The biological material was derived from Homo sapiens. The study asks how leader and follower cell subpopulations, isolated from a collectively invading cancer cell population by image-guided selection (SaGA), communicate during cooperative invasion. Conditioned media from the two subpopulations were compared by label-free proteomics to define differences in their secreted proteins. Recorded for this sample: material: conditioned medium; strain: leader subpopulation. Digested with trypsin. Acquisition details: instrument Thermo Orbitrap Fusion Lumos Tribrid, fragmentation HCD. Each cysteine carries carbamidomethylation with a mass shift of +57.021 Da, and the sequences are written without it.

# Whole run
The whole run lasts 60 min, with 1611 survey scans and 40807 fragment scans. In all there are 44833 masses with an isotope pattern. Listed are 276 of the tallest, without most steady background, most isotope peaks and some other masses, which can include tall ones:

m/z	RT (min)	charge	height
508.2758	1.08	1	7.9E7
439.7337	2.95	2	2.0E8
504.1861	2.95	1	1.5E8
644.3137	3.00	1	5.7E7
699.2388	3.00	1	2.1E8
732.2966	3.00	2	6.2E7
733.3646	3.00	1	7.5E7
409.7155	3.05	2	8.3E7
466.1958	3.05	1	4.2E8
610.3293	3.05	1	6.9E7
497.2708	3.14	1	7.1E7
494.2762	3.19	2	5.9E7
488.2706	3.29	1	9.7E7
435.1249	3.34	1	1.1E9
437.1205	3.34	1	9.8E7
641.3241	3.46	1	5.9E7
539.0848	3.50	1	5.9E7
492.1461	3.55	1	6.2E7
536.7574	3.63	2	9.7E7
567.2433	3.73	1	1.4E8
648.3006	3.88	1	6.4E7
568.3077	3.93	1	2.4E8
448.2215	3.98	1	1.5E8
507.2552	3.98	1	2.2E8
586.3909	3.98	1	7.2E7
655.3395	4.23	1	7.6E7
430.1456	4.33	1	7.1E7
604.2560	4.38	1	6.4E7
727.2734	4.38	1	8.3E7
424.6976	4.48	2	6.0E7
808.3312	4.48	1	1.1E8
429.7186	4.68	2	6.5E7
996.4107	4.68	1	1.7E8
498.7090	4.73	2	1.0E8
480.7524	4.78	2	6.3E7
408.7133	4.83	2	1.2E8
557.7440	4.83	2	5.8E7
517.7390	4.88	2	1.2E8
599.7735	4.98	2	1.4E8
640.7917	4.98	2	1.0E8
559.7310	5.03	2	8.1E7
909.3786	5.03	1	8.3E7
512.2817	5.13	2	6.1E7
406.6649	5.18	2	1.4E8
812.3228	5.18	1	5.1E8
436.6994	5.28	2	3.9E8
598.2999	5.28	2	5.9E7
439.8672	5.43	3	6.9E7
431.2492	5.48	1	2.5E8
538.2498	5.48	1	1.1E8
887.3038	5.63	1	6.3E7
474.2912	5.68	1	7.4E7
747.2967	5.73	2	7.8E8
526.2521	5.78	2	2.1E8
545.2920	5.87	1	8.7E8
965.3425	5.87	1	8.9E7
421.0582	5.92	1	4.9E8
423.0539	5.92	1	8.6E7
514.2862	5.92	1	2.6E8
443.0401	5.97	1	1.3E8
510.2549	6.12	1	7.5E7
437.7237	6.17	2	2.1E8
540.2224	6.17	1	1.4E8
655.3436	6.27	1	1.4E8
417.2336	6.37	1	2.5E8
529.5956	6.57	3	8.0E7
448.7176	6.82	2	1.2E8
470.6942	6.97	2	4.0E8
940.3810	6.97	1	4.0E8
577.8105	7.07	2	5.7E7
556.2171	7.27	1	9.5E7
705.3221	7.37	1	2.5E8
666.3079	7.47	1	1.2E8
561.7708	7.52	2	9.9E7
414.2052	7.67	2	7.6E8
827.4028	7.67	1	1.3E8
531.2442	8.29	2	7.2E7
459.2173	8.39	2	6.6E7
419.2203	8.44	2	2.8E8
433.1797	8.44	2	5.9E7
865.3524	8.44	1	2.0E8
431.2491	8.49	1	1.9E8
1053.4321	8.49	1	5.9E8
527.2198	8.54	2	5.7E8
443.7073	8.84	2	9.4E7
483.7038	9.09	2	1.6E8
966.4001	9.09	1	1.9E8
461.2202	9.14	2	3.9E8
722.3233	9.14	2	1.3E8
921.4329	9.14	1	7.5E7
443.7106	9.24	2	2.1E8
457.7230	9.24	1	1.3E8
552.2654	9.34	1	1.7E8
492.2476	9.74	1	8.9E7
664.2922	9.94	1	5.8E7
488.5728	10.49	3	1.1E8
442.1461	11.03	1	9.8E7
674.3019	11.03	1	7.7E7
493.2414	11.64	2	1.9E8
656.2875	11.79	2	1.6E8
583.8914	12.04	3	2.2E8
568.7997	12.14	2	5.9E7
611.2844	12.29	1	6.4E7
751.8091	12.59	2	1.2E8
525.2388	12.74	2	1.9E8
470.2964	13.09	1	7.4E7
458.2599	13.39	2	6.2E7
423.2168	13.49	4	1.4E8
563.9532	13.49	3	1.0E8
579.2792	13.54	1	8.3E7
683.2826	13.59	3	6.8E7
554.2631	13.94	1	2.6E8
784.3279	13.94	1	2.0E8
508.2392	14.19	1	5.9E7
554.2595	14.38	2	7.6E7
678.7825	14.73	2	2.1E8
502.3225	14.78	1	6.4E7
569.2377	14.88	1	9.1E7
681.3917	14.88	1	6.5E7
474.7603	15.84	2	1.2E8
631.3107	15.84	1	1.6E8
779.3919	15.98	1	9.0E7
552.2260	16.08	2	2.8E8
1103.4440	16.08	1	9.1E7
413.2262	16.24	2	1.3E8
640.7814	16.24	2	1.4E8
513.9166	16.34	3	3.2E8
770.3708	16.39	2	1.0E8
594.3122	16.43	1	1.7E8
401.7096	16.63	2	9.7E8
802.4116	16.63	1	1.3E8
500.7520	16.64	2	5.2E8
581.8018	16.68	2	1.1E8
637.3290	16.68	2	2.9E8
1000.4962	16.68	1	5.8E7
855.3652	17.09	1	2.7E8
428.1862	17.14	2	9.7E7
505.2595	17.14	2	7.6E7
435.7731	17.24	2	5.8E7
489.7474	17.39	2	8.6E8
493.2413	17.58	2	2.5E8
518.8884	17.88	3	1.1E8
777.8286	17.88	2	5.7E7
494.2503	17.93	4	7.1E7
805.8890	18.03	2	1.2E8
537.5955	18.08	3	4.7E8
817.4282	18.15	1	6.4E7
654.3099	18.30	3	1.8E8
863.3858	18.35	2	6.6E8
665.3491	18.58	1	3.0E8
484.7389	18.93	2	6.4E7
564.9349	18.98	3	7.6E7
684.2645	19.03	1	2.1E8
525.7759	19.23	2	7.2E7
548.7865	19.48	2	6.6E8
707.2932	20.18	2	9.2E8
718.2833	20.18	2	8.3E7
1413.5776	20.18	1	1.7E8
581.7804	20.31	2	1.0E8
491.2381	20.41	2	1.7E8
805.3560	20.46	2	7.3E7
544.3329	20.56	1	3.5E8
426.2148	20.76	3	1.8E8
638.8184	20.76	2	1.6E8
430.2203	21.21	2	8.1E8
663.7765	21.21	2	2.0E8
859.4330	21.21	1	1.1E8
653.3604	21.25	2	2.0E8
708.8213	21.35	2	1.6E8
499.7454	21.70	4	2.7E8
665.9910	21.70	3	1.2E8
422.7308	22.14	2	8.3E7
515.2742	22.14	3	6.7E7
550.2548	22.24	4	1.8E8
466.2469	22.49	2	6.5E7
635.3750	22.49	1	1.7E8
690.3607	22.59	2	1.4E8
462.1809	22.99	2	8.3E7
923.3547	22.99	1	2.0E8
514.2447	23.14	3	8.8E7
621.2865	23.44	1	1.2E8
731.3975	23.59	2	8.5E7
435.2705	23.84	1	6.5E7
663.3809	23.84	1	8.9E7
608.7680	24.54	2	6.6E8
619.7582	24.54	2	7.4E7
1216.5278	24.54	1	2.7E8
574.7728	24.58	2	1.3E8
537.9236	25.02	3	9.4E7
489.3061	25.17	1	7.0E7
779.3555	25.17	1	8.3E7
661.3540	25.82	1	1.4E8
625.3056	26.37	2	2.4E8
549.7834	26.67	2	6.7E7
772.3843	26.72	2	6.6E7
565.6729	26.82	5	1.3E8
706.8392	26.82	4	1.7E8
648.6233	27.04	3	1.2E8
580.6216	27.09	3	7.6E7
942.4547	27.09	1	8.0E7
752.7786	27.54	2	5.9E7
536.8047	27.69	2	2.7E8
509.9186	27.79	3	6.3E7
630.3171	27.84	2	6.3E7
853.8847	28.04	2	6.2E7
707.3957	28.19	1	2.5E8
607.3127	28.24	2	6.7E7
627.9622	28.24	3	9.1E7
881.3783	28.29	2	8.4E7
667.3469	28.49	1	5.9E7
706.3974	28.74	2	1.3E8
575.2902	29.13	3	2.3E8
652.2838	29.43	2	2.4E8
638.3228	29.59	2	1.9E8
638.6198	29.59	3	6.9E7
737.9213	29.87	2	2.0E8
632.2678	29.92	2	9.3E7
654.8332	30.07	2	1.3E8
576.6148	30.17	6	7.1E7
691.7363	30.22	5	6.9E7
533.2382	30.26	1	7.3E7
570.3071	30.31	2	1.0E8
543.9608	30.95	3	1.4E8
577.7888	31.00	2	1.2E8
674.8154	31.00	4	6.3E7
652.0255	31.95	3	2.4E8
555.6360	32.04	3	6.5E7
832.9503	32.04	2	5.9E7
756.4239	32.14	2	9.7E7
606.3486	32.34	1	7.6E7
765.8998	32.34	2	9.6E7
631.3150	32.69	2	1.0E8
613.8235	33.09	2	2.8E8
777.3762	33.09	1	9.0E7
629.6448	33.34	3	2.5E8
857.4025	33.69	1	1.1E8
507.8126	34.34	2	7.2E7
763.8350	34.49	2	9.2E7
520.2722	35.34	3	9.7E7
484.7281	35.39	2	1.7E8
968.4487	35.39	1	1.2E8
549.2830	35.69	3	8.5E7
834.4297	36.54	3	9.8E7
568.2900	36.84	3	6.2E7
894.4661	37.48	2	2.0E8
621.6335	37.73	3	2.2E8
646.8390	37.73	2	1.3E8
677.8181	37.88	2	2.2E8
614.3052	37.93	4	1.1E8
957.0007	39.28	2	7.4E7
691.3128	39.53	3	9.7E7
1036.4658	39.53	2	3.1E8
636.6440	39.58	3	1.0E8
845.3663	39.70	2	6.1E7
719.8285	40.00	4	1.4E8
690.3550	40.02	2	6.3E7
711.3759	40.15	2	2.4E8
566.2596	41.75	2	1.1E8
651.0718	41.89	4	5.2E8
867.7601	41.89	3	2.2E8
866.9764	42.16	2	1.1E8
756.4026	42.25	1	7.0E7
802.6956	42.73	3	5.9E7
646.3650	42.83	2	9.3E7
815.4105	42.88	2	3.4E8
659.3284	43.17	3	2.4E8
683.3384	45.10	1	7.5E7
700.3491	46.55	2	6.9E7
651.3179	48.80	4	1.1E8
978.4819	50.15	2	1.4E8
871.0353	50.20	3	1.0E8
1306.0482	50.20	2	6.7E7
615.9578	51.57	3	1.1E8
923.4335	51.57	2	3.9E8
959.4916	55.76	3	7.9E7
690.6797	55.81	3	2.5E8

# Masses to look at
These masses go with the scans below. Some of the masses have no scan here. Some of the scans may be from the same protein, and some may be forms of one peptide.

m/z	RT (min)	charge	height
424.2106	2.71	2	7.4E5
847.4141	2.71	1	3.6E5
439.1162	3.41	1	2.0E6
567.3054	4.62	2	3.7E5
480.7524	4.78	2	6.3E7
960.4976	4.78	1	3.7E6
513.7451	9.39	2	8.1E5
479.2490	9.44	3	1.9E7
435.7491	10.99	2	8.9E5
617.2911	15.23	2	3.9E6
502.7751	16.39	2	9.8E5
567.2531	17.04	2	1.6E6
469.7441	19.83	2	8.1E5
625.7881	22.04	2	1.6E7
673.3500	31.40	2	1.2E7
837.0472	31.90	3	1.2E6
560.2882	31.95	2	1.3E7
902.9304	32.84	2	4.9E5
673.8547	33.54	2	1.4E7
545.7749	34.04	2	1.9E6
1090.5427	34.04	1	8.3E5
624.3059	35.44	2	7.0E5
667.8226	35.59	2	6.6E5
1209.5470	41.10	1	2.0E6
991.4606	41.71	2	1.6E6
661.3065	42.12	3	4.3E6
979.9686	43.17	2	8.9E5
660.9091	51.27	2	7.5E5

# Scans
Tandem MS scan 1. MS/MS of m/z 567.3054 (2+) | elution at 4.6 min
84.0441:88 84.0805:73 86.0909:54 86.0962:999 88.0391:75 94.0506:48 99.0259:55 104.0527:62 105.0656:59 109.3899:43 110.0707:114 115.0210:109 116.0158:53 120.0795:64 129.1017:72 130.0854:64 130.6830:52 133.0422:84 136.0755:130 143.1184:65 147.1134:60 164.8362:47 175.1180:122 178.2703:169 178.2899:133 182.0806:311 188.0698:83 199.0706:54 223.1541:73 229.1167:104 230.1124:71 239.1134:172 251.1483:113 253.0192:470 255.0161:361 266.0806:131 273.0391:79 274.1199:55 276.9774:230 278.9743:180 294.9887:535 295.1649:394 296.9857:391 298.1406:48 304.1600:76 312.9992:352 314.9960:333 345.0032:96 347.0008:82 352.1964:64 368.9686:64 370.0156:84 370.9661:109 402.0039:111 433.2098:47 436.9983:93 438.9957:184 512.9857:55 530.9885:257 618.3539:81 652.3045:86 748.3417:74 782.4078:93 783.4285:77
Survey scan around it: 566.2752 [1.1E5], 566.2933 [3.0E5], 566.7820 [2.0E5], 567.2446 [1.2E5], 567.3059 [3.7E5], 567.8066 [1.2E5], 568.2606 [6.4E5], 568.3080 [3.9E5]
Assigned peaks:
imm(E-H2O)	84.0441
imm(L/I)	86.0962
imm(H)	110.0707
y1	175.1180
b2	239.1134
y2	304.1600
b3	352.1964
y6	782.4078
Proposed peptide: THLHVIEER
Posterior probability: 45%
Other contenders: other (prob. 55%)

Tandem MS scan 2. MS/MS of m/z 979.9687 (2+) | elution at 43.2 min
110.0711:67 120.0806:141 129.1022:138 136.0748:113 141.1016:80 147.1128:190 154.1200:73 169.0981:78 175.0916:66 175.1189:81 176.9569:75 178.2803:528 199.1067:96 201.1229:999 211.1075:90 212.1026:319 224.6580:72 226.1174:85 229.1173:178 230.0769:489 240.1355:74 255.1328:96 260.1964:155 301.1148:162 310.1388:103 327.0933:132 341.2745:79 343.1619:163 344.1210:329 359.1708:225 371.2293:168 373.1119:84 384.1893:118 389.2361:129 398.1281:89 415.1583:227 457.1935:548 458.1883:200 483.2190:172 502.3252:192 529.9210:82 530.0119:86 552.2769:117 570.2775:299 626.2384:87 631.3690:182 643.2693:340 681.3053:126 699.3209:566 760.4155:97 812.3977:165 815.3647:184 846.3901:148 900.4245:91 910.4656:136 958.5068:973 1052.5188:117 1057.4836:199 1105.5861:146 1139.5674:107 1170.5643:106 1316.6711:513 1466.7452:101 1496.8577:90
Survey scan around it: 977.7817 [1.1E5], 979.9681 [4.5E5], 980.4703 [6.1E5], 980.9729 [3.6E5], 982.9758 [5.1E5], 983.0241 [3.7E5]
Assigned peaks:
imm(F)	120.0806
y1-H2O	129.1022
y1	147.1128
a2	201.1229
b2-H2O	211.1075
b2	229.1173
y2	260.1964
DNA internal	301.1148
b3	343.1619
NDN internal	344.1210
PNF internal	359.1708
y3-H2O	371.2293
y3	389.2361
NDNA internal	415.1583
PTEE internal	457.1935
b4	458.1883
y4	502.3252
PTEEL internal	570.2775
b6-NH3	626.2384
y5	631.3690
b6	643.2693
PTEELE internal	699.3209
y6	760.4155
y8	958.5068
y9	1105.5861
y11	1316.6711
Proposed peptide: DINDNAPNFPTEELEIK
Posterior probability: 99%
Other contenders: n/a

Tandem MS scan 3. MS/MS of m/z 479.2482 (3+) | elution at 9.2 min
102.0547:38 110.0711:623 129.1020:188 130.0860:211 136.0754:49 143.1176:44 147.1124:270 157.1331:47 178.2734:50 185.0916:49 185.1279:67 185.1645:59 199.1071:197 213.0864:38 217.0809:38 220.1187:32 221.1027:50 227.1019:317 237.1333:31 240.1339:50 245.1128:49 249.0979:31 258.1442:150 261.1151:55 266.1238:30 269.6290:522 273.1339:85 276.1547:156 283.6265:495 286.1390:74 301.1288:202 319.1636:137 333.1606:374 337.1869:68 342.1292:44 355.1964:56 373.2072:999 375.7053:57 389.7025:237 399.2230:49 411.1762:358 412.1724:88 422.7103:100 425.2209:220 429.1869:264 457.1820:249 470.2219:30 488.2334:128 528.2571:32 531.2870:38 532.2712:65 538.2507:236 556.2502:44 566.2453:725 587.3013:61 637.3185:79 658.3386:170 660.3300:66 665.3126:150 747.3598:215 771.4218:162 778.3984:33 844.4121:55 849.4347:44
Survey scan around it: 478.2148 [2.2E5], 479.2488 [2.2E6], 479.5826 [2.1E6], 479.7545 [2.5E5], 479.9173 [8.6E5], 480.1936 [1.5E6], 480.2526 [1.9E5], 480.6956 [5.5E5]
Assigned peaks:
imm(E)	102.0547
imm(H)	110.0711
y1-H2O	129.1020
y1-NH3	130.0860
imm(Y)	136.0754
y1	147.1124
LA-CO internal	157.1331
DP-CO internal	185.0916
LA internal	185.1279
PE-CO internal	199.1071
DP internal	213.0864
PE internal	227.1019
HV internal	237.1333
y2-H2O	258.1442
QH internal	266.1238
a2	273.1339
y2	276.1547
b4++	283.6265
AVD internal	286.1390
b2	301.1288
b5++	333.1606
DPE internal	342.1292
y3-H2O	355.1964
y3	373.2072
b6++	389.7025
LAVD internal	399.2230
b3-H2O	411.1762
b7++	425.2209
b3	429.1869
y4-H2O	470.2219
y4	488.2334
YQHV internal	528.2571
b9++	532.2712
a4	538.2507
b4	566.2453
y5	587.3013
a5	637.3185
y6	658.3386
b5	665.3126
y7	771.4218
b6	778.3984
b7	849.4347
Proposed peptide: HYQHVLAVDPEK
Posterior probability: 99%
Other contenders: n/a

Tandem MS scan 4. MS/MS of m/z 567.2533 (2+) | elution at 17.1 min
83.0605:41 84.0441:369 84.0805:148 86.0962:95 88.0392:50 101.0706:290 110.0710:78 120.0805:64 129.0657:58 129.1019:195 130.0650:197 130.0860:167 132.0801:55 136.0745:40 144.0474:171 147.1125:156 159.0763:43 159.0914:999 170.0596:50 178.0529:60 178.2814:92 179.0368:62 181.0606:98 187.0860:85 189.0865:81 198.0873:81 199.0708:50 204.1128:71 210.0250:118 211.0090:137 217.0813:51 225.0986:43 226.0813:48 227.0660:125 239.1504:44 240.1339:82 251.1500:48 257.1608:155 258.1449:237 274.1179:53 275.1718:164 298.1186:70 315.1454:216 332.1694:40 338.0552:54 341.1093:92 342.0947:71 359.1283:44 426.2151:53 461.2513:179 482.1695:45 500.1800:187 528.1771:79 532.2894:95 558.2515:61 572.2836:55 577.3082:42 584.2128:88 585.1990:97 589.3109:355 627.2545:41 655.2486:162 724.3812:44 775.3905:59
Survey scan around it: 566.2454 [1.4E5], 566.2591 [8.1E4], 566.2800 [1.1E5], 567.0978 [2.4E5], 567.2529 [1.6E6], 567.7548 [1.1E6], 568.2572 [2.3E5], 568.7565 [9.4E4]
Assigned peaks:
imm(Q-NH3)	84.0441
imm(K-NH3)	84.0805
imm(D)	88.0392
a1	101.0706
GA internal	129.0657
y1-H2O	129.1019
y1-NH3	130.0860
y1	147.1125
imm(W)	159.0914
b2-H2O	226.0813
b2-NH3	227.0660
y2-H2O	257.1608
y2-NH3	258.1449
y2	275.1718
WQ internal	315.1454
b3-H2O	341.1093
b3-NH3	342.0947
y3	461.2513
b4-NH3	528.1771
y4	532.2894
prec-H2O++	558.2515
y5-NH3	572.2836
b5-H2O	584.2128
b5-NH3	585.1990
y5	589.3109
b6-H2O	655.2486
y6	775.3905
Proposed peptide: QDDWGAWQK
Posterior probability: 99%
Other contenders: n/a

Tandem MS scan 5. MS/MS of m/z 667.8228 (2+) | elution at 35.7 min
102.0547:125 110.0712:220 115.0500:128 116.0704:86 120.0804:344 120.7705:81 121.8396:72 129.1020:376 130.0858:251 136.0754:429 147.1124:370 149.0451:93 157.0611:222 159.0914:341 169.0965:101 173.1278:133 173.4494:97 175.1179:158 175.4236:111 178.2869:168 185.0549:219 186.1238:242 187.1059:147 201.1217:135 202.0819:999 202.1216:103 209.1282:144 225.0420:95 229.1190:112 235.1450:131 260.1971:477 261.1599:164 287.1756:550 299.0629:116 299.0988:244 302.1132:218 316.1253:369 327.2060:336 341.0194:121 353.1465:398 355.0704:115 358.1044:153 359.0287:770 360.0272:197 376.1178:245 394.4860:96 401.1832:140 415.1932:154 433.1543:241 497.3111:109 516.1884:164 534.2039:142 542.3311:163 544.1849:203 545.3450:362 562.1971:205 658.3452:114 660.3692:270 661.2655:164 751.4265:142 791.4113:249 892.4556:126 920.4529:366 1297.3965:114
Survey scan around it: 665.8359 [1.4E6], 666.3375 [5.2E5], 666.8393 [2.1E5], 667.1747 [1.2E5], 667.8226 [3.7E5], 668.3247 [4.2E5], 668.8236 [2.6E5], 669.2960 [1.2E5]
Assigned peaks:
imm(E)	102.0547
y1-H2O	129.1020
y1-NH3	130.0858
y1	147.1124
imm(W)	159.0914
b2-NH3	185.0549
b2	202.0819
y2	260.1971
b3-NH3	299.0988
b3	316.1253
EMD-H2O internal	358.1044
EMD internal	376.1178
DWV internal	401.1832
b4	415.1932
MDW internal	433.1543
y4	545.3450
EMDW internal	562.1971
y5	660.3692
y6	791.4113
y7	920.4529
Proposed peptide: SNNVEMDWVLK
Posterior probability: 99%
Other contenders: n/a

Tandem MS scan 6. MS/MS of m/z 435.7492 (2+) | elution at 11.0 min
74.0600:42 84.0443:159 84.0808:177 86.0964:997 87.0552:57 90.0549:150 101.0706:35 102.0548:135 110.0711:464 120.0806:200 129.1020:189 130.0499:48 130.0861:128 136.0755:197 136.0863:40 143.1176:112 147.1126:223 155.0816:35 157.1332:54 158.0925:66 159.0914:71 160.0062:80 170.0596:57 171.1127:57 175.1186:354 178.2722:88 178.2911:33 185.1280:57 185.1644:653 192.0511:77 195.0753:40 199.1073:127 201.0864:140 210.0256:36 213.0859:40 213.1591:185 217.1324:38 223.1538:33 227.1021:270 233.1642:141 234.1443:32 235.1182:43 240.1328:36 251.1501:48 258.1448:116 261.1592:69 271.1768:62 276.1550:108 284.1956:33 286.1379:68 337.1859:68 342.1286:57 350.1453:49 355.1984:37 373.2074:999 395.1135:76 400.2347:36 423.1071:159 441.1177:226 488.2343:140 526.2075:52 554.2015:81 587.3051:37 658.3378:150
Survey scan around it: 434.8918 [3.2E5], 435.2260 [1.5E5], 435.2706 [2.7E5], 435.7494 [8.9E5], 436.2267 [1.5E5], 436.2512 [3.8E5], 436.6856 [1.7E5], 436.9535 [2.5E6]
Compared with scan 3, this peptide measures about 565.24 Da lighter. The peaks in common include that scan's y1, y2, y3, y4, y5 and y6. Moved by the same mass: that scan's b6 to 213.1591 (b2 here), b7 to 284.1956 (b3 here).
Assigned peaks:
imm(E-H2O)	84.0443
imm(K-NH3)	84.0808
imm(L/I)	86.0964
imm(E)	102.0548
y1-H2O	129.1020
y1-NH3	130.0861
AV-CO internal	143.1176
y1	147.1126
LA-CO internal	157.1332
AV internal	171.1127
LA internal	185.1280
a2	185.1644
PE-CO internal	199.1073
DP internal	213.0859
b2	213.1591
PE internal	227.1021
y2-H2O	258.1448
y2	276.1550
b3	284.1956
AVD internal	286.1379
DPE internal	342.1286
y3-H2O	355.1984
y3	373.2074
y4	488.2343
y5	587.3051
y6	658.3378
Proposed peptide: VLAVDPEK
Posterior probability: 99%
Other contenders: n/a

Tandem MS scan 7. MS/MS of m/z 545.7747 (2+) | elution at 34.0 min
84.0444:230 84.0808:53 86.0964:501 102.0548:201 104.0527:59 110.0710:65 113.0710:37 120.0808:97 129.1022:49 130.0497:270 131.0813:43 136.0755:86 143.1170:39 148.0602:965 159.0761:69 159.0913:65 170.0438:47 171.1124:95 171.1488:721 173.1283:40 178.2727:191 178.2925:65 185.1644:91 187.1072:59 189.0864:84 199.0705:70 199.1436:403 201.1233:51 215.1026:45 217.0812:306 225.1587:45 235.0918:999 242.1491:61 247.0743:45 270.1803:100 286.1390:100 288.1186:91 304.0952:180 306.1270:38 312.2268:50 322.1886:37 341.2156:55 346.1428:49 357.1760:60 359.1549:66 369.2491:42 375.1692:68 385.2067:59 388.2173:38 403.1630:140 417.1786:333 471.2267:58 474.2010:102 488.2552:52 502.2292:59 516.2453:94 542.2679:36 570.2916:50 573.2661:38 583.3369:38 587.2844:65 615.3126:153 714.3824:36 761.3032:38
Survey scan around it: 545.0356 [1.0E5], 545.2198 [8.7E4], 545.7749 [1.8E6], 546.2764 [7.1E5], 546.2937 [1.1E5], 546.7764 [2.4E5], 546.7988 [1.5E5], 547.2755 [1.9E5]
Assigned peaks:
imm(E-H2O)	84.0444
imm(L/I)	86.0964
imm(E)	102.0548
imm(M)	104.0527
y1-H2O	130.0497
AS-CO internal	131.0813
IG-CO internal	143.1170
y1	148.0602
AS internal	159.0761
IG internal	171.1124
a2	171.1488
DV-CO internal	187.1072
b2	199.1436
DV internal	215.1026
y2-H2O	217.0812
y2	235.0918
VAA internal	242.1491
MD internal	247.0743
VIG internal	270.1803
DVA internal	286.1390
y3-H2O	288.1186
GMD internal	304.0952
y3	306.1270
b3	312.2268
MDV internal	346.1428
DVAA internal	357.1760
y4-H2O	359.1549
b4	369.2491
GMDV internal	403.1630
IGMD internal	417.1786
b6	615.3126
b7	714.3824
y8-H2O	761.3032
Proposed peptide: VVIGMDVAASE
Posterior probability: 99%
Other contenders: n/a

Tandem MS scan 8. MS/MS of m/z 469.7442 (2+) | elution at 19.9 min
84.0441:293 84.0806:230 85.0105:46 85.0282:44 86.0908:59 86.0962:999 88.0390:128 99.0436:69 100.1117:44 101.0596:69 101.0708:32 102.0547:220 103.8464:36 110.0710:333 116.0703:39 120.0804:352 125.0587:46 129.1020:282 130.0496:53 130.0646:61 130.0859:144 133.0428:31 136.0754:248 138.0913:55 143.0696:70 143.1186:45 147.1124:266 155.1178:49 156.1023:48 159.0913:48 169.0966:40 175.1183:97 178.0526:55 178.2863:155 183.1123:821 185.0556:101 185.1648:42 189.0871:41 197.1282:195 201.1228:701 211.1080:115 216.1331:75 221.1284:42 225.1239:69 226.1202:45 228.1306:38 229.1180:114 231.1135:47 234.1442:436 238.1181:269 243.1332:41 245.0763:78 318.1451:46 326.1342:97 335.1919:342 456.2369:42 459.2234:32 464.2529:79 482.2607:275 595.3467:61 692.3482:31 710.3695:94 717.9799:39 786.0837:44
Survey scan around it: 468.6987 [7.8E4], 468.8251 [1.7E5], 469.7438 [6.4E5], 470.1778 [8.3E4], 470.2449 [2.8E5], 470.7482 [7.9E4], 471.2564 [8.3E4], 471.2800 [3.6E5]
Assigned peaks:
imm(E-H2O)	84.0441
imm(K-NH3)	84.0806
imm(L/I)	86.0962
imm(D)	88.0390
a1	102.0547
imm(F)	120.0804
y1-H2O	129.1020
y1-NH3	130.0859
y1	147.1124
TS internal	189.0871
a2	201.1228
b2-H2O	211.1080
y2-H2O	216.1331
b2	229.1180
y2	234.1442
b3-H2O	326.1342
y3	335.1919
y4-H2O	464.2529
y4	482.2607
y5	595.3467
y6	710.3695
Proposed peptide: EVDLFTSK
Posterior probability: 99%
Other contenders: n/a

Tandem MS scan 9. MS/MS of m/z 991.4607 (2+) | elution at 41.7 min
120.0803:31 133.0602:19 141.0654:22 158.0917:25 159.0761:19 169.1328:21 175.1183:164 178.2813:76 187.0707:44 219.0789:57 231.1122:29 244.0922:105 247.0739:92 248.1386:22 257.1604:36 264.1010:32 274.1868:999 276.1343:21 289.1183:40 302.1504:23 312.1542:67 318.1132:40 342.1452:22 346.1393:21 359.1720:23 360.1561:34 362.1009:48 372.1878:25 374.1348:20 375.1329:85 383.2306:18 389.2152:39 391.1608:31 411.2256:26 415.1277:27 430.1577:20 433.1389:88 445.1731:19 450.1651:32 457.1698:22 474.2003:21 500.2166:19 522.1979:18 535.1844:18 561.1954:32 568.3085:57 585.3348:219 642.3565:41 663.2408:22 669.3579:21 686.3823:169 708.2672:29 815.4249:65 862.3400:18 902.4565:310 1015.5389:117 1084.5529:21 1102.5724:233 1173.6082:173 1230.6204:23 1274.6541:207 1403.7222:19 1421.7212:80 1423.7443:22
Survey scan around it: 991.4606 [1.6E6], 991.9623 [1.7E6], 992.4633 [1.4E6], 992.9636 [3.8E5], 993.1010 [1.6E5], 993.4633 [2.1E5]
Assigned peaks:
imm(F)	120.0803
y1-NH3	158.0917
a2	159.0761
y1	175.1183
b2	187.0707
DM-CO internal	219.0789
DQ internal	244.0922
DM internal	247.0739
QF-CO internal	248.1386
y2-NH3	257.1604
y2	274.1868
QF internal	276.1343
PVD internal	312.1542
b3	318.1132
DMD internal	362.1009
y3-NH3	372.1878
MDQ internal	375.1329
y3	389.2152
DQF internal	391.1608
PVDV internal	411.2256
b4-H2O	415.1277
b4	433.1389
MDQF internal	522.1979
b5	561.1954
y5-NH3	568.3085
y5	585.3348
y6-NH3	669.3579
y6	686.3823
b6	708.2672
y7	815.4249
b8-H2O	862.3400
y8	902.4565
y9	1015.5389
y10-H2O	1084.5529
y10	1102.5724
y11	1173.6082
y12	1274.6541
y13-H2O	1403.7222
y13	1421.7212
Proposed peptide: ADMDQFTASISETPVDVR
Posterior probability: 99%
Other contenders: n/a

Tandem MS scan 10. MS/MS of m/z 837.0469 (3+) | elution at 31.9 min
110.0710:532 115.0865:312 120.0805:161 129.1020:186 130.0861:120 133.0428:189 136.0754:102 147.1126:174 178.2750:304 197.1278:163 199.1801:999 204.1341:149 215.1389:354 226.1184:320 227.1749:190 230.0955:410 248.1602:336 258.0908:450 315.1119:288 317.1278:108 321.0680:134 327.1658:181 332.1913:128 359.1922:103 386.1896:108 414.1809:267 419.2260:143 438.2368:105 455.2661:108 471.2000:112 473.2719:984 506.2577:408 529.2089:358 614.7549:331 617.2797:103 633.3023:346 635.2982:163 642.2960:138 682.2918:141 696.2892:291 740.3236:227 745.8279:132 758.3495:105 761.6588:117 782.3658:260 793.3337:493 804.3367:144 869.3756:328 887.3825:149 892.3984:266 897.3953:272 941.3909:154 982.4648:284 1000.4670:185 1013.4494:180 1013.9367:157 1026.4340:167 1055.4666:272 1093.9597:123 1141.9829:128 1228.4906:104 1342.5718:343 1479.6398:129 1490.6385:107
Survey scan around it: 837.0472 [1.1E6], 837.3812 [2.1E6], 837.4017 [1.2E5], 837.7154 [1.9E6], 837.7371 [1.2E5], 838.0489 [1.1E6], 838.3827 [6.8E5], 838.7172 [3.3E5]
Assigned peaks:
imm(H)	110.0710
imm(F)	120.0805
y1-H2O	129.1020
y1-NH3	130.0861
imm(C(cam))	133.0428
imm(Y)	136.0754
y1	147.1126
a2	199.1801
PQ internal	226.1184
b2	227.1749
PC-CO internal	230.0955
y2	248.1602
PC internal	258.0908
PCG internal	315.1119
CGV internal	317.1278
CC internal	321.0680
PQT internal	327.1658
y3-NH3	359.1922
PCGV internal	414.1809
y4-H2O	455.2661
y4	473.2719
PCGVD internal	529.2089
y5	633.3023
y12++	740.3236
y19+++	761.6588
y6	793.3337
y14-NH3++	869.3756
y7	892.3984
y17++	1013.4494
y8	1055.4666
y19++	1141.9829
y11	1342.5718
y12	1479.6398
Proposed peptide: LLPCGVDQFHGTEYVCCPQTK
Posterior probability: 99%
Other contenders: n/a

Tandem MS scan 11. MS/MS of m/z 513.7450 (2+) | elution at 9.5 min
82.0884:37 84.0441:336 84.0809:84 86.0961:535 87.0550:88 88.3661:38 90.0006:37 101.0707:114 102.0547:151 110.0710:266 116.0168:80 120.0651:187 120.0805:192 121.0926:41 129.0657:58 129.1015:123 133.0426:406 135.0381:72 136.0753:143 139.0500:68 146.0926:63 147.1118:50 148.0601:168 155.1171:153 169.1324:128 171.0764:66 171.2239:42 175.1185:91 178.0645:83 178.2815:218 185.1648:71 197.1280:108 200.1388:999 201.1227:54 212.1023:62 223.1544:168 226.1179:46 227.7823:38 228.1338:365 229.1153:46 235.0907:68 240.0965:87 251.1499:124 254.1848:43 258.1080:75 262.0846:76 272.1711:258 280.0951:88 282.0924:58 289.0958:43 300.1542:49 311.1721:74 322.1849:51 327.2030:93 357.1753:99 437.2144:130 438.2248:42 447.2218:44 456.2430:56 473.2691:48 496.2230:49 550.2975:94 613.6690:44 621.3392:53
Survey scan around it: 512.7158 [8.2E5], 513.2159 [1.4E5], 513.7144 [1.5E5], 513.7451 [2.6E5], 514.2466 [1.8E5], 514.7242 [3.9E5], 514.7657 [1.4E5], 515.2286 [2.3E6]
Assigned peaks:
imm(E-H2O)	84.0441
imm(L/I)	86.0961
imm(N)	87.0550
imm(E)	102.0547
imm(H)	110.0710
y1	148.0601
a2	223.1544
y2	235.0907
b2	251.1499
IAD internal	300.1542
b6++	311.1721
b3	322.1849
DLAG internal	357.1753
b4	437.2144
b5	550.2975
b6	621.3392
Proposed peptide: HIADLAGNSE
Posterior probability: 85%
Other contenders: other (prob. 15%)

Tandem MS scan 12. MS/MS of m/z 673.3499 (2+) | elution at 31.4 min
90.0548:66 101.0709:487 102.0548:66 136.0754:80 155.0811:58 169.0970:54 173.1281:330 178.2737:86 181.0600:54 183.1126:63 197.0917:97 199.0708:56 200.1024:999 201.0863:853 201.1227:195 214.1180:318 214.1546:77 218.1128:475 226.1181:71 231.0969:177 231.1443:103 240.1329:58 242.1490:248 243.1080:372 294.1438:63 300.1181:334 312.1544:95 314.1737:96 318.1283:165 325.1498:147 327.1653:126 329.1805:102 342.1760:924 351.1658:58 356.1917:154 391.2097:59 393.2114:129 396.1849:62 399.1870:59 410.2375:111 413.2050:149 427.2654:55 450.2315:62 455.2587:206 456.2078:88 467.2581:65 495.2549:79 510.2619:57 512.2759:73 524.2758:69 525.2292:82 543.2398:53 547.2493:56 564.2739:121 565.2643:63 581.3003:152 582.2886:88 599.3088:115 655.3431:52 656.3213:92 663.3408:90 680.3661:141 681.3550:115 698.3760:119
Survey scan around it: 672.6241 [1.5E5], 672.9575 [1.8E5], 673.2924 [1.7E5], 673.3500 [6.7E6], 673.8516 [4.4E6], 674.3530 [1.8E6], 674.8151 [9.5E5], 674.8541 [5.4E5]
Assigned peaks:
y1	90.0548
imm(Q)	101.0709
imm(E)	102.0548
b2-NH3	197.0917
y2-H2O	200.1024
y2-NH3	201.0863
b2	214.1180
y2	218.1128
TES-H2O internal	300.1181
y3-NH3	314.1737
TES internal	318.1283
b3-NH3	325.1498
SIQ internal	329.1805
b3	342.1760
NQI internal	356.1917
a4	427.2654
b4	455.2587
b5-NH3	495.2549
b5	512.2759
b6-H2O	581.3003
b6-NH3	582.2886
b6	599.3088
b7-H2O	680.3661
b7-NH3	681.3550
b7	698.3760
Proposed peptide: VNQIGSVTESIQA
Posterior probability: 50%
Other contenders: VNQIGSVTESLQA (prob. 50%)
These differ only by I and L, which have the same mass.

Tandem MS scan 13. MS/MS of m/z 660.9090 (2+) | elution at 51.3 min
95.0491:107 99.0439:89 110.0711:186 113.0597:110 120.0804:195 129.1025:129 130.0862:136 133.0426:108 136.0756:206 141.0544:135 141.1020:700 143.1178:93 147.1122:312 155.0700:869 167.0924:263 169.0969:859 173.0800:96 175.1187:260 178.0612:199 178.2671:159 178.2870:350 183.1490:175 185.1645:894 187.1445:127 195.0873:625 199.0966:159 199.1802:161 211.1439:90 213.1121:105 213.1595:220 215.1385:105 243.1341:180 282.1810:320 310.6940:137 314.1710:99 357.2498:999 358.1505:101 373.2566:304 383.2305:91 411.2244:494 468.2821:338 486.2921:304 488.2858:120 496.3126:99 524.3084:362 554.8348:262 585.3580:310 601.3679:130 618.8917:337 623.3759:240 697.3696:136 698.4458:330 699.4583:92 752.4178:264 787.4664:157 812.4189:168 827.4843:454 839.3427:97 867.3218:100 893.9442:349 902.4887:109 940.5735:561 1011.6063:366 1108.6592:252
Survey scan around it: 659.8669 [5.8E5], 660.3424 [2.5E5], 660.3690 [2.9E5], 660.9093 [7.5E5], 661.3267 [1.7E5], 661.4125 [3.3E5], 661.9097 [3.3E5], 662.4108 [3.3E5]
Assigned peaks:
y1-H2O	129.1025
y1-NH3	130.0862
y1	147.1122
a2	185.1645
b2	213.1595
IPA internal	282.1810
ALE internal	314.1710
y3	357.2498
PALE internal	411.2244
y4-H2O	468.2821
y4	486.2921
PALEL internal	524.3084
y10++	554.8348
y5	585.3580
b6	623.3759
y6	698.4458
y7	827.4843
y8	940.5735
y9	1011.6063
y10	1108.6592
Proposed peptide: VIPALELVEPIK
Posterior probability: 99%
Other contenders: n/a

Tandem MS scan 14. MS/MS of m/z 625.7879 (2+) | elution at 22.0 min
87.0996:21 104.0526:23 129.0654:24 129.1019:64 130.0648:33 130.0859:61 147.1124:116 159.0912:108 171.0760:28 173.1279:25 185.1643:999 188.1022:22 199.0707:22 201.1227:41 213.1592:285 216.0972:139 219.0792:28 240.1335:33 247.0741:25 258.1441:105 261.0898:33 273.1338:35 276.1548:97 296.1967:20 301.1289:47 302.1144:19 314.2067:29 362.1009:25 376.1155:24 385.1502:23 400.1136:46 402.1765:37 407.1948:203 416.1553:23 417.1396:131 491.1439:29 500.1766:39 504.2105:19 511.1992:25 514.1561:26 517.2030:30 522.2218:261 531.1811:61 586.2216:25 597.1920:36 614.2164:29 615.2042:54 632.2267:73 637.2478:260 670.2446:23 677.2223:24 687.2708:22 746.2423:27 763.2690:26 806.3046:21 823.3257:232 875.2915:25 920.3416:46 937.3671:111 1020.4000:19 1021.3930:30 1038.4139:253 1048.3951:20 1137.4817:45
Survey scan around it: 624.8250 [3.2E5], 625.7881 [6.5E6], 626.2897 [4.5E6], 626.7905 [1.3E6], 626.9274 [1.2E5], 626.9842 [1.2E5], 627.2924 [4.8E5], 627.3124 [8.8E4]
Assigned peaks:
imm(M)	104.0526
y1-H2O	129.1019
y1-NH3	130.0859
y1	147.1124
imm(W)	159.0912
y2-H2O	258.1441
y2	276.1548
LVT-H2O internal	296.1967
LVT internal	314.2067
DDM internal	362.1009
DME internal	376.1155
y3	407.1948
WDD internal	417.1396
DDME internal	491.1439
y4-H2O	504.2105
y4	522.2218
y5	637.2478
y6-NH3	806.3046
y6	823.3257
Proposed peptide: GLVTGWDDMEK
Posterior probability: 98%
Other contenders: n/a

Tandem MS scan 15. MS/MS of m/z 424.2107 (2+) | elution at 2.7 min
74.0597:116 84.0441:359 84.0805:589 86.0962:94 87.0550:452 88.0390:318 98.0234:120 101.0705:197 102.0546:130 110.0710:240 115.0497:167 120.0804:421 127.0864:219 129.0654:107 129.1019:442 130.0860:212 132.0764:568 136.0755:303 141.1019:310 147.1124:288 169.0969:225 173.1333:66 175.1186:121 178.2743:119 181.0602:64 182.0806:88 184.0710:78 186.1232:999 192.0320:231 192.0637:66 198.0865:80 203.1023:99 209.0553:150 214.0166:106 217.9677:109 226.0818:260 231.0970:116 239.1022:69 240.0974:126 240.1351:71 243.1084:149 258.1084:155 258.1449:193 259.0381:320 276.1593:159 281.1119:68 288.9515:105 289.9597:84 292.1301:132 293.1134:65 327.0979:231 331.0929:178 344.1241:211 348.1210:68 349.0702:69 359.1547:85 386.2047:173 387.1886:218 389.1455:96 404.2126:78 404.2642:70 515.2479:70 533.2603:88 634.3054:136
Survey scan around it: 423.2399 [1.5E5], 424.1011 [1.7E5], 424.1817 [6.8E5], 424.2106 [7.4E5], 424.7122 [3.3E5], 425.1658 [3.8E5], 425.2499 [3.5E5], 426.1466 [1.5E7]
Assigned peaks:
imm(T)	74.0597
imm(E-H2O)	84.0441
imm(K-NH3)	84.0805
a1	87.0550
imm(Q)	101.0705
imm(E)	102.0546
y1-H2O	129.1019
y1-NH3	130.0860
y1	147.1124
a2	186.1232
y2-H2O	258.1449
y2	276.1593
TEQ internal	359.1547
y3-H2O	386.2047
y3-NH3	387.1886
y3	404.2126
y4-H2O	515.2479
y4	533.2603
y5	634.3054
Proposed peptide: NVTEQEK
Posterior probability: 99%
Other contenders: n/a

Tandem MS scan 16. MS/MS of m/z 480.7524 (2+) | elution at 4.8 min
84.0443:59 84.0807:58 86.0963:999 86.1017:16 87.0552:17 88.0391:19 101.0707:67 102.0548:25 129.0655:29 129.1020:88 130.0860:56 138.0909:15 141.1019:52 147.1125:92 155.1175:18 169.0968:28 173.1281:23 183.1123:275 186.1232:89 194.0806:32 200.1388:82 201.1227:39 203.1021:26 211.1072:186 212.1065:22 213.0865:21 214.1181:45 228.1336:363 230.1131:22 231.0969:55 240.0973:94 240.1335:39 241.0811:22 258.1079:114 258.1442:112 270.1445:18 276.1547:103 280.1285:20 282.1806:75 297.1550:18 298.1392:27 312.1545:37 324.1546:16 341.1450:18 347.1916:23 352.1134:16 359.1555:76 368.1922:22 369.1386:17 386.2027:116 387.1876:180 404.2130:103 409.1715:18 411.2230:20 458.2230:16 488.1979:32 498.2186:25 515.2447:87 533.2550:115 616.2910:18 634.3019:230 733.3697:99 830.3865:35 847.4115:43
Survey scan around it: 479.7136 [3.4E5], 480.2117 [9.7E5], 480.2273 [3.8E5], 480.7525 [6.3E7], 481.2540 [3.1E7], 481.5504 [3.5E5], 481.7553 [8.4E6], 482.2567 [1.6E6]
Against scan 15, the neutral mass is about 113.08 Da heavier. Recurring here: that scan's y1, y2, y3, y4 and y5.
Assigned peaks:
imm(E-H2O)	84.0443
imm(K-NH3)	84.0807
imm(L/I)	86.0963
imm(N)	87.0552
imm(Q)	101.0707
imm(E)	102.0548
y1-H2O	129.1020
y1-NH3	130.0860
y1	147.1125
VT-CO internal	173.1281
VT-H2O internal	183.1123
NV-CO internal	186.1232
a2	200.1388
VT internal	201.1227
TE-CO internal	203.1021
b2-NH3	211.1072
TE-H2O internal	213.0865
NV internal	214.1181
b2	228.1336
EQ-CO internal	230.1131
TE internal	231.0969
EQ-H2O internal	240.0973
EQ internal	258.1079
y2-H2O	258.1442
y2	276.1547
TEQ-H2O internal	341.1450
TEQ internal	359.1555
y3-H2O	386.2027
y3-NH3	387.1876
y3	404.2130
b4-NH3	411.2230
VTEQ internal	458.2230
TEQE internal	488.1979
y4-H2O	515.2447
y4	533.2550
y5-H2O	616.2910
y5	634.3019
y6	733.3697
y7-NH3	830.3865
y7	847.4115
Proposed peptide: LNVTEQEK
Posterior probability: 99%
Other contenders: n/a

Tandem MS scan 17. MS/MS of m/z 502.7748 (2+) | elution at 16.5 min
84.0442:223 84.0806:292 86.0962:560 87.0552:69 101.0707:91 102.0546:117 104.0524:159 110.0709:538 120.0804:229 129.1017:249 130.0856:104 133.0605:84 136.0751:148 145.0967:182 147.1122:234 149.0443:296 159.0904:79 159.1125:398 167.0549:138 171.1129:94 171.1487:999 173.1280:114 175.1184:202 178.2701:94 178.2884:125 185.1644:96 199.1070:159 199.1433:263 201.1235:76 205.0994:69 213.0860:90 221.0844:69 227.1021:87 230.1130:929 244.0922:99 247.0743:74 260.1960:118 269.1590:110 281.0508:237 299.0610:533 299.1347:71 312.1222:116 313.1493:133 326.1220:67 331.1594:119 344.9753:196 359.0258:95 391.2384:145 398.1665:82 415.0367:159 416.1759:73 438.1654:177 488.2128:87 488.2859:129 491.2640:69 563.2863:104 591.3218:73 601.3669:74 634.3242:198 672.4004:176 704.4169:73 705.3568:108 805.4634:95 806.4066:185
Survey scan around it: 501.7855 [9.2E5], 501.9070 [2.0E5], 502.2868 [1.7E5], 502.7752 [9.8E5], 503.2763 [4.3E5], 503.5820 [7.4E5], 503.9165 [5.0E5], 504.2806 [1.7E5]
Assigned peaks:
imm(K-NH3)	84.0806
imm(L/I)	86.0962
imm(M)	104.0524
y1-H2O	129.1017
y1-NH3	130.0856
y1	147.1122
a2	171.1487
b2	199.1433
AGD internal	244.0922
y2	260.1960
y3	391.2384
y5	563.2863
y6	634.3242
y7	705.3568
y8	806.4066
Proposed peptide: VVTAAGDMLK
Posterior probability: 99%
Other contenders: n/a

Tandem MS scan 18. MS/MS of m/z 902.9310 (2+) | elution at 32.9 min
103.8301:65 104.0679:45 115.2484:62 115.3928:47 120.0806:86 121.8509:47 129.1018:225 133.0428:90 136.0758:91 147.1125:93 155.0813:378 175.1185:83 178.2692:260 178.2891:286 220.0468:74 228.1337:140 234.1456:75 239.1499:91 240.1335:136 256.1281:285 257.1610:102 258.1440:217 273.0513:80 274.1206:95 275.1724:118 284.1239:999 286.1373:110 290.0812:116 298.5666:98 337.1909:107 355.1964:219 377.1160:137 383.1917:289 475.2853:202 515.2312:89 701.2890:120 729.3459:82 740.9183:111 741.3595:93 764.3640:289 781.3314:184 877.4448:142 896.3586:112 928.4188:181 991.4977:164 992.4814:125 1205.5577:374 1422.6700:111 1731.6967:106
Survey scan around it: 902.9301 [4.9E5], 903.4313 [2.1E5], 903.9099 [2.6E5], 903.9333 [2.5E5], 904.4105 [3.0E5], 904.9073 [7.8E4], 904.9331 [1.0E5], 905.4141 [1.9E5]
Assigned peaks:
y1-H2O	129.1018
imm(C(cam))	133.0428
y1	147.1125
b2	155.0813
LN internal	228.1337
a3	256.1281
y2-H2O	257.1610
y2-NH3	258.1440
LC internal	274.1206
y2	275.1724
b3	284.1239
GEV internal	286.1373
CE internal	290.0812
a4	355.1964
b4	383.1917
y4	475.2853
b7	701.2890
y6	764.3640
y7	877.4448
b9	928.4188
y12	1422.6700
Proposed peptide: PGEVCSALNLCESLQK
Posterior probability: 99%
Other contenders: n/a

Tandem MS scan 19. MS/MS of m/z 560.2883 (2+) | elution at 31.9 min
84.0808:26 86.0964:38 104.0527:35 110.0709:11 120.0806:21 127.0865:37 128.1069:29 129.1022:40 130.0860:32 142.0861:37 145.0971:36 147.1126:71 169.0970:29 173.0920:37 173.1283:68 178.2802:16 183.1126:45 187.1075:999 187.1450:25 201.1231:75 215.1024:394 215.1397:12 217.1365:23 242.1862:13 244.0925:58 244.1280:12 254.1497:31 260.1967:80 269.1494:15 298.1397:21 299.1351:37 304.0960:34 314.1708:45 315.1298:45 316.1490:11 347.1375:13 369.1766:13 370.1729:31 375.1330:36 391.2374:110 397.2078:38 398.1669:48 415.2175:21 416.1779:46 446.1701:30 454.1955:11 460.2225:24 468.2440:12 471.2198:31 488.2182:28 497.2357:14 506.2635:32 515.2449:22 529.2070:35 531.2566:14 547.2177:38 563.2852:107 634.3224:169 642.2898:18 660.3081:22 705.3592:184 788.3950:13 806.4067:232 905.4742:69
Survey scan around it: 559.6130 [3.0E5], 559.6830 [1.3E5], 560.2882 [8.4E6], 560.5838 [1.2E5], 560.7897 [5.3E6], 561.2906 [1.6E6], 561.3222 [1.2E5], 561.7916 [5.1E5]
Relative to scan 17, the neutral mass is about 115.03 Da heavier. Recurring here: that scan's y1, y2, y3, y5, y6, y7 and y8. Shifted by that mass: that scan's b2 to 314.1708 (b3 here).
Assigned peaks:
imm(K-NH3)	84.0808
imm(L/I)	86.0964
imm(M)	104.0527
y1-H2O	129.1022
y1-NH3	130.0860
TA-CO internal	145.0971
y1	147.1126
TA internal	173.0920
VT-CO internal	173.1283
VT-H2O internal	183.1126
a2	187.1075
VT internal	201.1231
b2	215.1024
y2-H2O	242.1862
AGD internal	244.0925
TAA internal	244.1280
y2	260.1967
GDM internal	304.0960
b3	314.1708
AAGD internal	315.1298
AGDM internal	375.1330
y3	391.2374
b4-H2O	397.2078
b4	415.2175
b5-H2O	468.2440
y4	506.2635
y5	563.2852
y6	634.3224
y7	705.3592
y8-H2O	788.3950
y8	806.4067
y9	905.4742
Proposed peptide: DVVTAAGDMLK
Posterior probability: 99%
Other contenders: n/a

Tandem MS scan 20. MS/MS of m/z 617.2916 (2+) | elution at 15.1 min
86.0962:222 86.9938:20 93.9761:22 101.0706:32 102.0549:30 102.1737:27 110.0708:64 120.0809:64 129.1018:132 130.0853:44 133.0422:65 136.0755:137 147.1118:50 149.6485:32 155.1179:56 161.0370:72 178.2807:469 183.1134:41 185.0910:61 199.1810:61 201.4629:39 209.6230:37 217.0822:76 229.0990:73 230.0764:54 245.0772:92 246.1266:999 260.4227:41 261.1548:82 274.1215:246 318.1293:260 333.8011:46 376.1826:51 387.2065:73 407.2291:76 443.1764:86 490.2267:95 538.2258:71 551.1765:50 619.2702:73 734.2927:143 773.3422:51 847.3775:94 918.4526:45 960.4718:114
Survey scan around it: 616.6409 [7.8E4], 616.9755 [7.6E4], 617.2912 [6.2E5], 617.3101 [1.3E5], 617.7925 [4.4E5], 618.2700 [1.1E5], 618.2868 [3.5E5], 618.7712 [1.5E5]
Assigned peaks:
imm(L/I)	86.0962
imm(E)	102.0549
y1-H2O	129.1018
y1-NH3	130.0853
a1	133.0422
y1	147.1118
DE-CO internal	217.0822
ND internal	230.0764
DE internal	245.0772
a2	246.1266
y2	261.1548
b2	274.1215
y3	376.1826
b3	387.2065
y4	490.2267
y5	619.2702
y6	734.2927
y7	847.3775
y8	960.4718
Proposed peptide: CILIDENDNK
Posterior probability: 99%
Other contenders: n/a

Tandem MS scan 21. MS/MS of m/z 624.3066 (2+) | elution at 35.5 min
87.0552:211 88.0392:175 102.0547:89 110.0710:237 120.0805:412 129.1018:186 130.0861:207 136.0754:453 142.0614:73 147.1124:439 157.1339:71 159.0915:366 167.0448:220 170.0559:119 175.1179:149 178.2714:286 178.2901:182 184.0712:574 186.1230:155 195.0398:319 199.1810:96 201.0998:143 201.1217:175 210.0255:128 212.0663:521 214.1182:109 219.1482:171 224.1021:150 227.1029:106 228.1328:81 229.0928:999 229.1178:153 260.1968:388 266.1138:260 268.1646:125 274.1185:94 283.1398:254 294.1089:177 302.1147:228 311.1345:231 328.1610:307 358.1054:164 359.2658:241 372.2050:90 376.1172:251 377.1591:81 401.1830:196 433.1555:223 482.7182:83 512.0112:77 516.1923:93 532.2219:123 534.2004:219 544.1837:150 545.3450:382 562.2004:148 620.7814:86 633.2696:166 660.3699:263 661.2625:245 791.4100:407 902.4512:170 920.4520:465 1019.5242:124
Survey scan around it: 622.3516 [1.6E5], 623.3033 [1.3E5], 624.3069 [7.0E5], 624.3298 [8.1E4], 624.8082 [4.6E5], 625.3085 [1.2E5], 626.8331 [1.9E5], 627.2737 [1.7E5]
Against scan 5, this peptide measures about 87.03 Da lighter. Recurring here: that scan's y1, y2, y4, y5, y6 and y7. Moved by the same mass: scan 5's b3 to 229.0928 (b2 here), b4 to 328.1610 (b3 here).
Assigned peaks:
a1	87.0552
imm(D)	88.0392
imm(E)	102.0547
y1-H2O	129.1018
y1-NH3	130.0861
y1	147.1124
imm(W)	159.0915
NV-CO internal	186.1230
a2	201.0998
VE-CO internal	201.1217
b2-NH3	212.0663
NV internal	214.1182
b2	229.0928
VE internal	229.1178
y2	260.1968
DW-CO internal	274.1185
DW internal	302.1147
b3-NH3	311.1345
b3	328.1610
EMD-H2O internal	358.1054
y3	359.2658
EMD internal	376.1172
DWV internal	401.1830
MDW internal	433.1555
MDWV internal	532.2219
y4	545.3450
y5	660.3699
y6	791.4100
y7-H2O	902.4512
y7	920.4520
y8	1019.5242
Proposed peptide: NNVEMDWVLK
Posterior probability: 99%
Other contenders: n/a

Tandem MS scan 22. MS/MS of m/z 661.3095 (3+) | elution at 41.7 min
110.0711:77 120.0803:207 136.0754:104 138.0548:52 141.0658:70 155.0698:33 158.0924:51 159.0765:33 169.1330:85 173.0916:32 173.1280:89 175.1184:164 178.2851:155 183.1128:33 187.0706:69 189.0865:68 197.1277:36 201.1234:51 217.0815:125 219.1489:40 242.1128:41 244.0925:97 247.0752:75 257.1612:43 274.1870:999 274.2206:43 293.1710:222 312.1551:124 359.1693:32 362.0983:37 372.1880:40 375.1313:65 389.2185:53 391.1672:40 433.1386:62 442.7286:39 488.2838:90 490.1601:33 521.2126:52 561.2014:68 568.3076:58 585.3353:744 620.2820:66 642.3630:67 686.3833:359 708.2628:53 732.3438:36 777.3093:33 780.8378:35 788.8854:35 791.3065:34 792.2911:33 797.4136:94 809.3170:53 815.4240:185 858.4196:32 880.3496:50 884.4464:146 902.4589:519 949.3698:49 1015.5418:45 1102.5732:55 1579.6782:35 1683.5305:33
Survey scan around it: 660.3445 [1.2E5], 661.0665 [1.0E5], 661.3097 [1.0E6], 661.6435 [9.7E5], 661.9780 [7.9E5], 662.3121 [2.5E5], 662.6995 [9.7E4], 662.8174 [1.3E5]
Same neutral mass as scan 9, in a different charge state and at about the same time. Shared peaks include scan 9's y2, y3, y5, y6, y7, y8, y9 and y10.
Assigned peaks:
imm(F)	120.0803
y1-NH3	158.0924
a2	159.0765
PV-CO internal	169.1330
TA internal	173.0916
SI-CO internal	173.1280
y1	175.1184
SI-H2O internal	183.1128
b2	187.0706
SE-CO internal	189.0865
PV internal	197.1277
SI internal	201.1234
SE internal	217.0815
DQ internal	244.0925
DM internal	247.0752
y2-NH3	257.1612
y2	274.1870
y5++	293.1710
PVD internal	312.1551
y3-NH3	372.1880
MDQ internal	375.1313
y3	389.2185
b4	433.1386
y8-H2O++	442.7286
y4	488.2838
DMDQ internal	490.1601
b5	561.2014
y5-NH3	568.3076
y5	585.3353
y6	686.3833
b6	708.2628
b7-H2O	791.3065
b7-NH3	792.2911
y7-H2O	797.4136
b7	809.3170
y7	815.4240
b8	880.3496
y8-H2O	884.4464
y8	902.4589
b9-H2O	949.3698
y9	1015.5418
y10	1102.5732
Proposed peptide: ADMDQFTASISETPVDVR
Posterior probability: 99%
Other contenders: n/a

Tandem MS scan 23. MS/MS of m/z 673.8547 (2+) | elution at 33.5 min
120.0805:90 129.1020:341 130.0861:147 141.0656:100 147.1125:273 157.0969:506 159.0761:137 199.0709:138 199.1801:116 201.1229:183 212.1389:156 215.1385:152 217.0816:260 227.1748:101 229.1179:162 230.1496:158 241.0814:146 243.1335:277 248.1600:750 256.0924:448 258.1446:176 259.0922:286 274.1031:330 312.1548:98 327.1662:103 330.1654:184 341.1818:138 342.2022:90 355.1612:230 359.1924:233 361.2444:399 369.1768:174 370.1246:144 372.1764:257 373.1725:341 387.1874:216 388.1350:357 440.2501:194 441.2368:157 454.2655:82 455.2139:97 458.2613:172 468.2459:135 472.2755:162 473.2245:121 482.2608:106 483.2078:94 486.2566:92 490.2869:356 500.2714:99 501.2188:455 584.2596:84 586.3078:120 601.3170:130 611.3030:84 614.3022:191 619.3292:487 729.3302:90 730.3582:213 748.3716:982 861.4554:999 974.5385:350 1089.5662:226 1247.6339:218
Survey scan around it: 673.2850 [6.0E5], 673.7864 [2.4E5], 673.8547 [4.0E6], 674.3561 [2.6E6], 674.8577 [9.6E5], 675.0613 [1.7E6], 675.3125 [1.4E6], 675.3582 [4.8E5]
Assigned peaks:
a2	129.1020
y1-NH3	130.0861
GT-H2O internal	141.0656
y1	147.1125
b2	157.0969
GT internal	159.0761
TD-H2O internal	199.0709
LL-CO internal	199.1801
DL-CO internal	201.1229
IT internal	215.1385
TD internal	217.0816
LL internal	227.1748
DL internal	229.1179
a3	230.1496
EE-H2O internal	241.0814
LE internal	243.1335
y2	248.1600
GTD-H2O internal	256.0924
b3	258.1446
EE internal	259.0922
GTD internal	274.1031
TDL-H2O internal	312.1548
TDL internal	330.1654
DLL internal	342.2022
b4-H2O	355.1612
y3	361.2444
EEE-H2O internal	370.1246
LEE internal	372.1764
b4	373.1725
GTDL internal	387.1874
EEE internal	388.1350
a5	458.2613
b5-H2O	468.2459
y4-H2O	472.2755
EEIT internal	473.2245
b5	486.2566
y4	490.2869
LEEE internal	501.2188
y5-H2O	601.3170
y5	619.3292
y6-H2O	730.3582
y6	748.3716
y7	861.4554
y8	974.5385
y9	1089.5662
y11	1247.6339
Proposed peptide: VGTDLLEEEITK
Posterior probability: 99%
Other contenders: n/a

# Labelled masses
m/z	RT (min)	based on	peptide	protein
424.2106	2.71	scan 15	NVTEQEK	ENO1
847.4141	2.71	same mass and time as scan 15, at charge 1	NVTEQEK	ENO1
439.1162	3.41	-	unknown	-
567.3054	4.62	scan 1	THLHVIEER (only a guess)	APLP2, if the peptide is right
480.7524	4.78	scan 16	LNVTEQEK	ENO1
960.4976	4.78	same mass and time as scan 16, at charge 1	LNVTEQEK	ENO1
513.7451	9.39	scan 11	HIADLAGNSE	ENO1
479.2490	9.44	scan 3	HYQHVLAVDPEK	APLP2
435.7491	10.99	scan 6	VLAVDPEK	APLP2
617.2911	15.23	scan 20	CILIDENDNK	IDI1
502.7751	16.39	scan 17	VVTAAGDMLK	PSAP
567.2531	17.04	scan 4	QDDWGAWQK	ENO1
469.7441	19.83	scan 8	EVDLFTSK	ENO1
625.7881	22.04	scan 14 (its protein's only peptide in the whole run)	GLVTGWDDMEK	ACTRT1 (rests on one peptide)
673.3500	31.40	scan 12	VNQIGSVTESIQA (I or L uncertain)	ENO1 (or a close relative)
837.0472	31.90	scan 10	LLPCGVDQFHGTEYVCCPQTK	APLP2
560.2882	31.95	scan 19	DVVTAAGDMLK	PSAP
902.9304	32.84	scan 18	PGEVCSALNLCESLQK	PSAP
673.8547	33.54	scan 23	VGTDLLEEEITK	EEF1D
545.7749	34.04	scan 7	VVIGMDVAASE	ENO1 (or a close relative)
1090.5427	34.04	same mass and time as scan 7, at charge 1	VVIGMDVAASE	ENO1 (or a close relative)
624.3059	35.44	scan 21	NNVEMDWVLK	HNRNPH1
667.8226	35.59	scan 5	SNNVEMDWVLK	HNRNPH1
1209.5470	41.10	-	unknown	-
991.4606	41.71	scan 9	ADMDQFTASISETPVDVR	APLP2
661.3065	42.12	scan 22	ADMDQFTASISETPVDVR	APLP2
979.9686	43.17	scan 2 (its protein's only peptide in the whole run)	DINDNAPNFPTEELEIK	PCDHGA3 (rests on one peptide)
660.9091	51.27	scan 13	VIPALELVEPIK	PSAP

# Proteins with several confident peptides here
- Scans 3, 6, 9, 10 and 22: 4 peptides of Amyloid beta precursor like protein 2 (APLP2, Q06481). These scans cover residues 187-207, 510-521 and 570-587 of its 763 residues. Scan 1 may belong here too.
- Scans 4, 7, 8, 11, 12, 15 and 16: 7 peptides of Alpha-enolase (ENO1, P06733). These scans cover residues 21-28, 82-89, 133-142, 240-250, 298-306 and 344-356 of its 434 residues. 2 of the peptides could also come from a close relative.
- Scans 5 and 21: 2 peptides of Heterogeneous nuclear ribonucleoprotein H (HNRNPH1, P31943). These scans cover residues 88-98 of its 449 residues.
- Scans 13, 17, 18 and 19: 4 peptides of Prosaposin (PSAP, P07602). These scans cover residues 68-78, 128-143 and 292-303 of its 524 residues.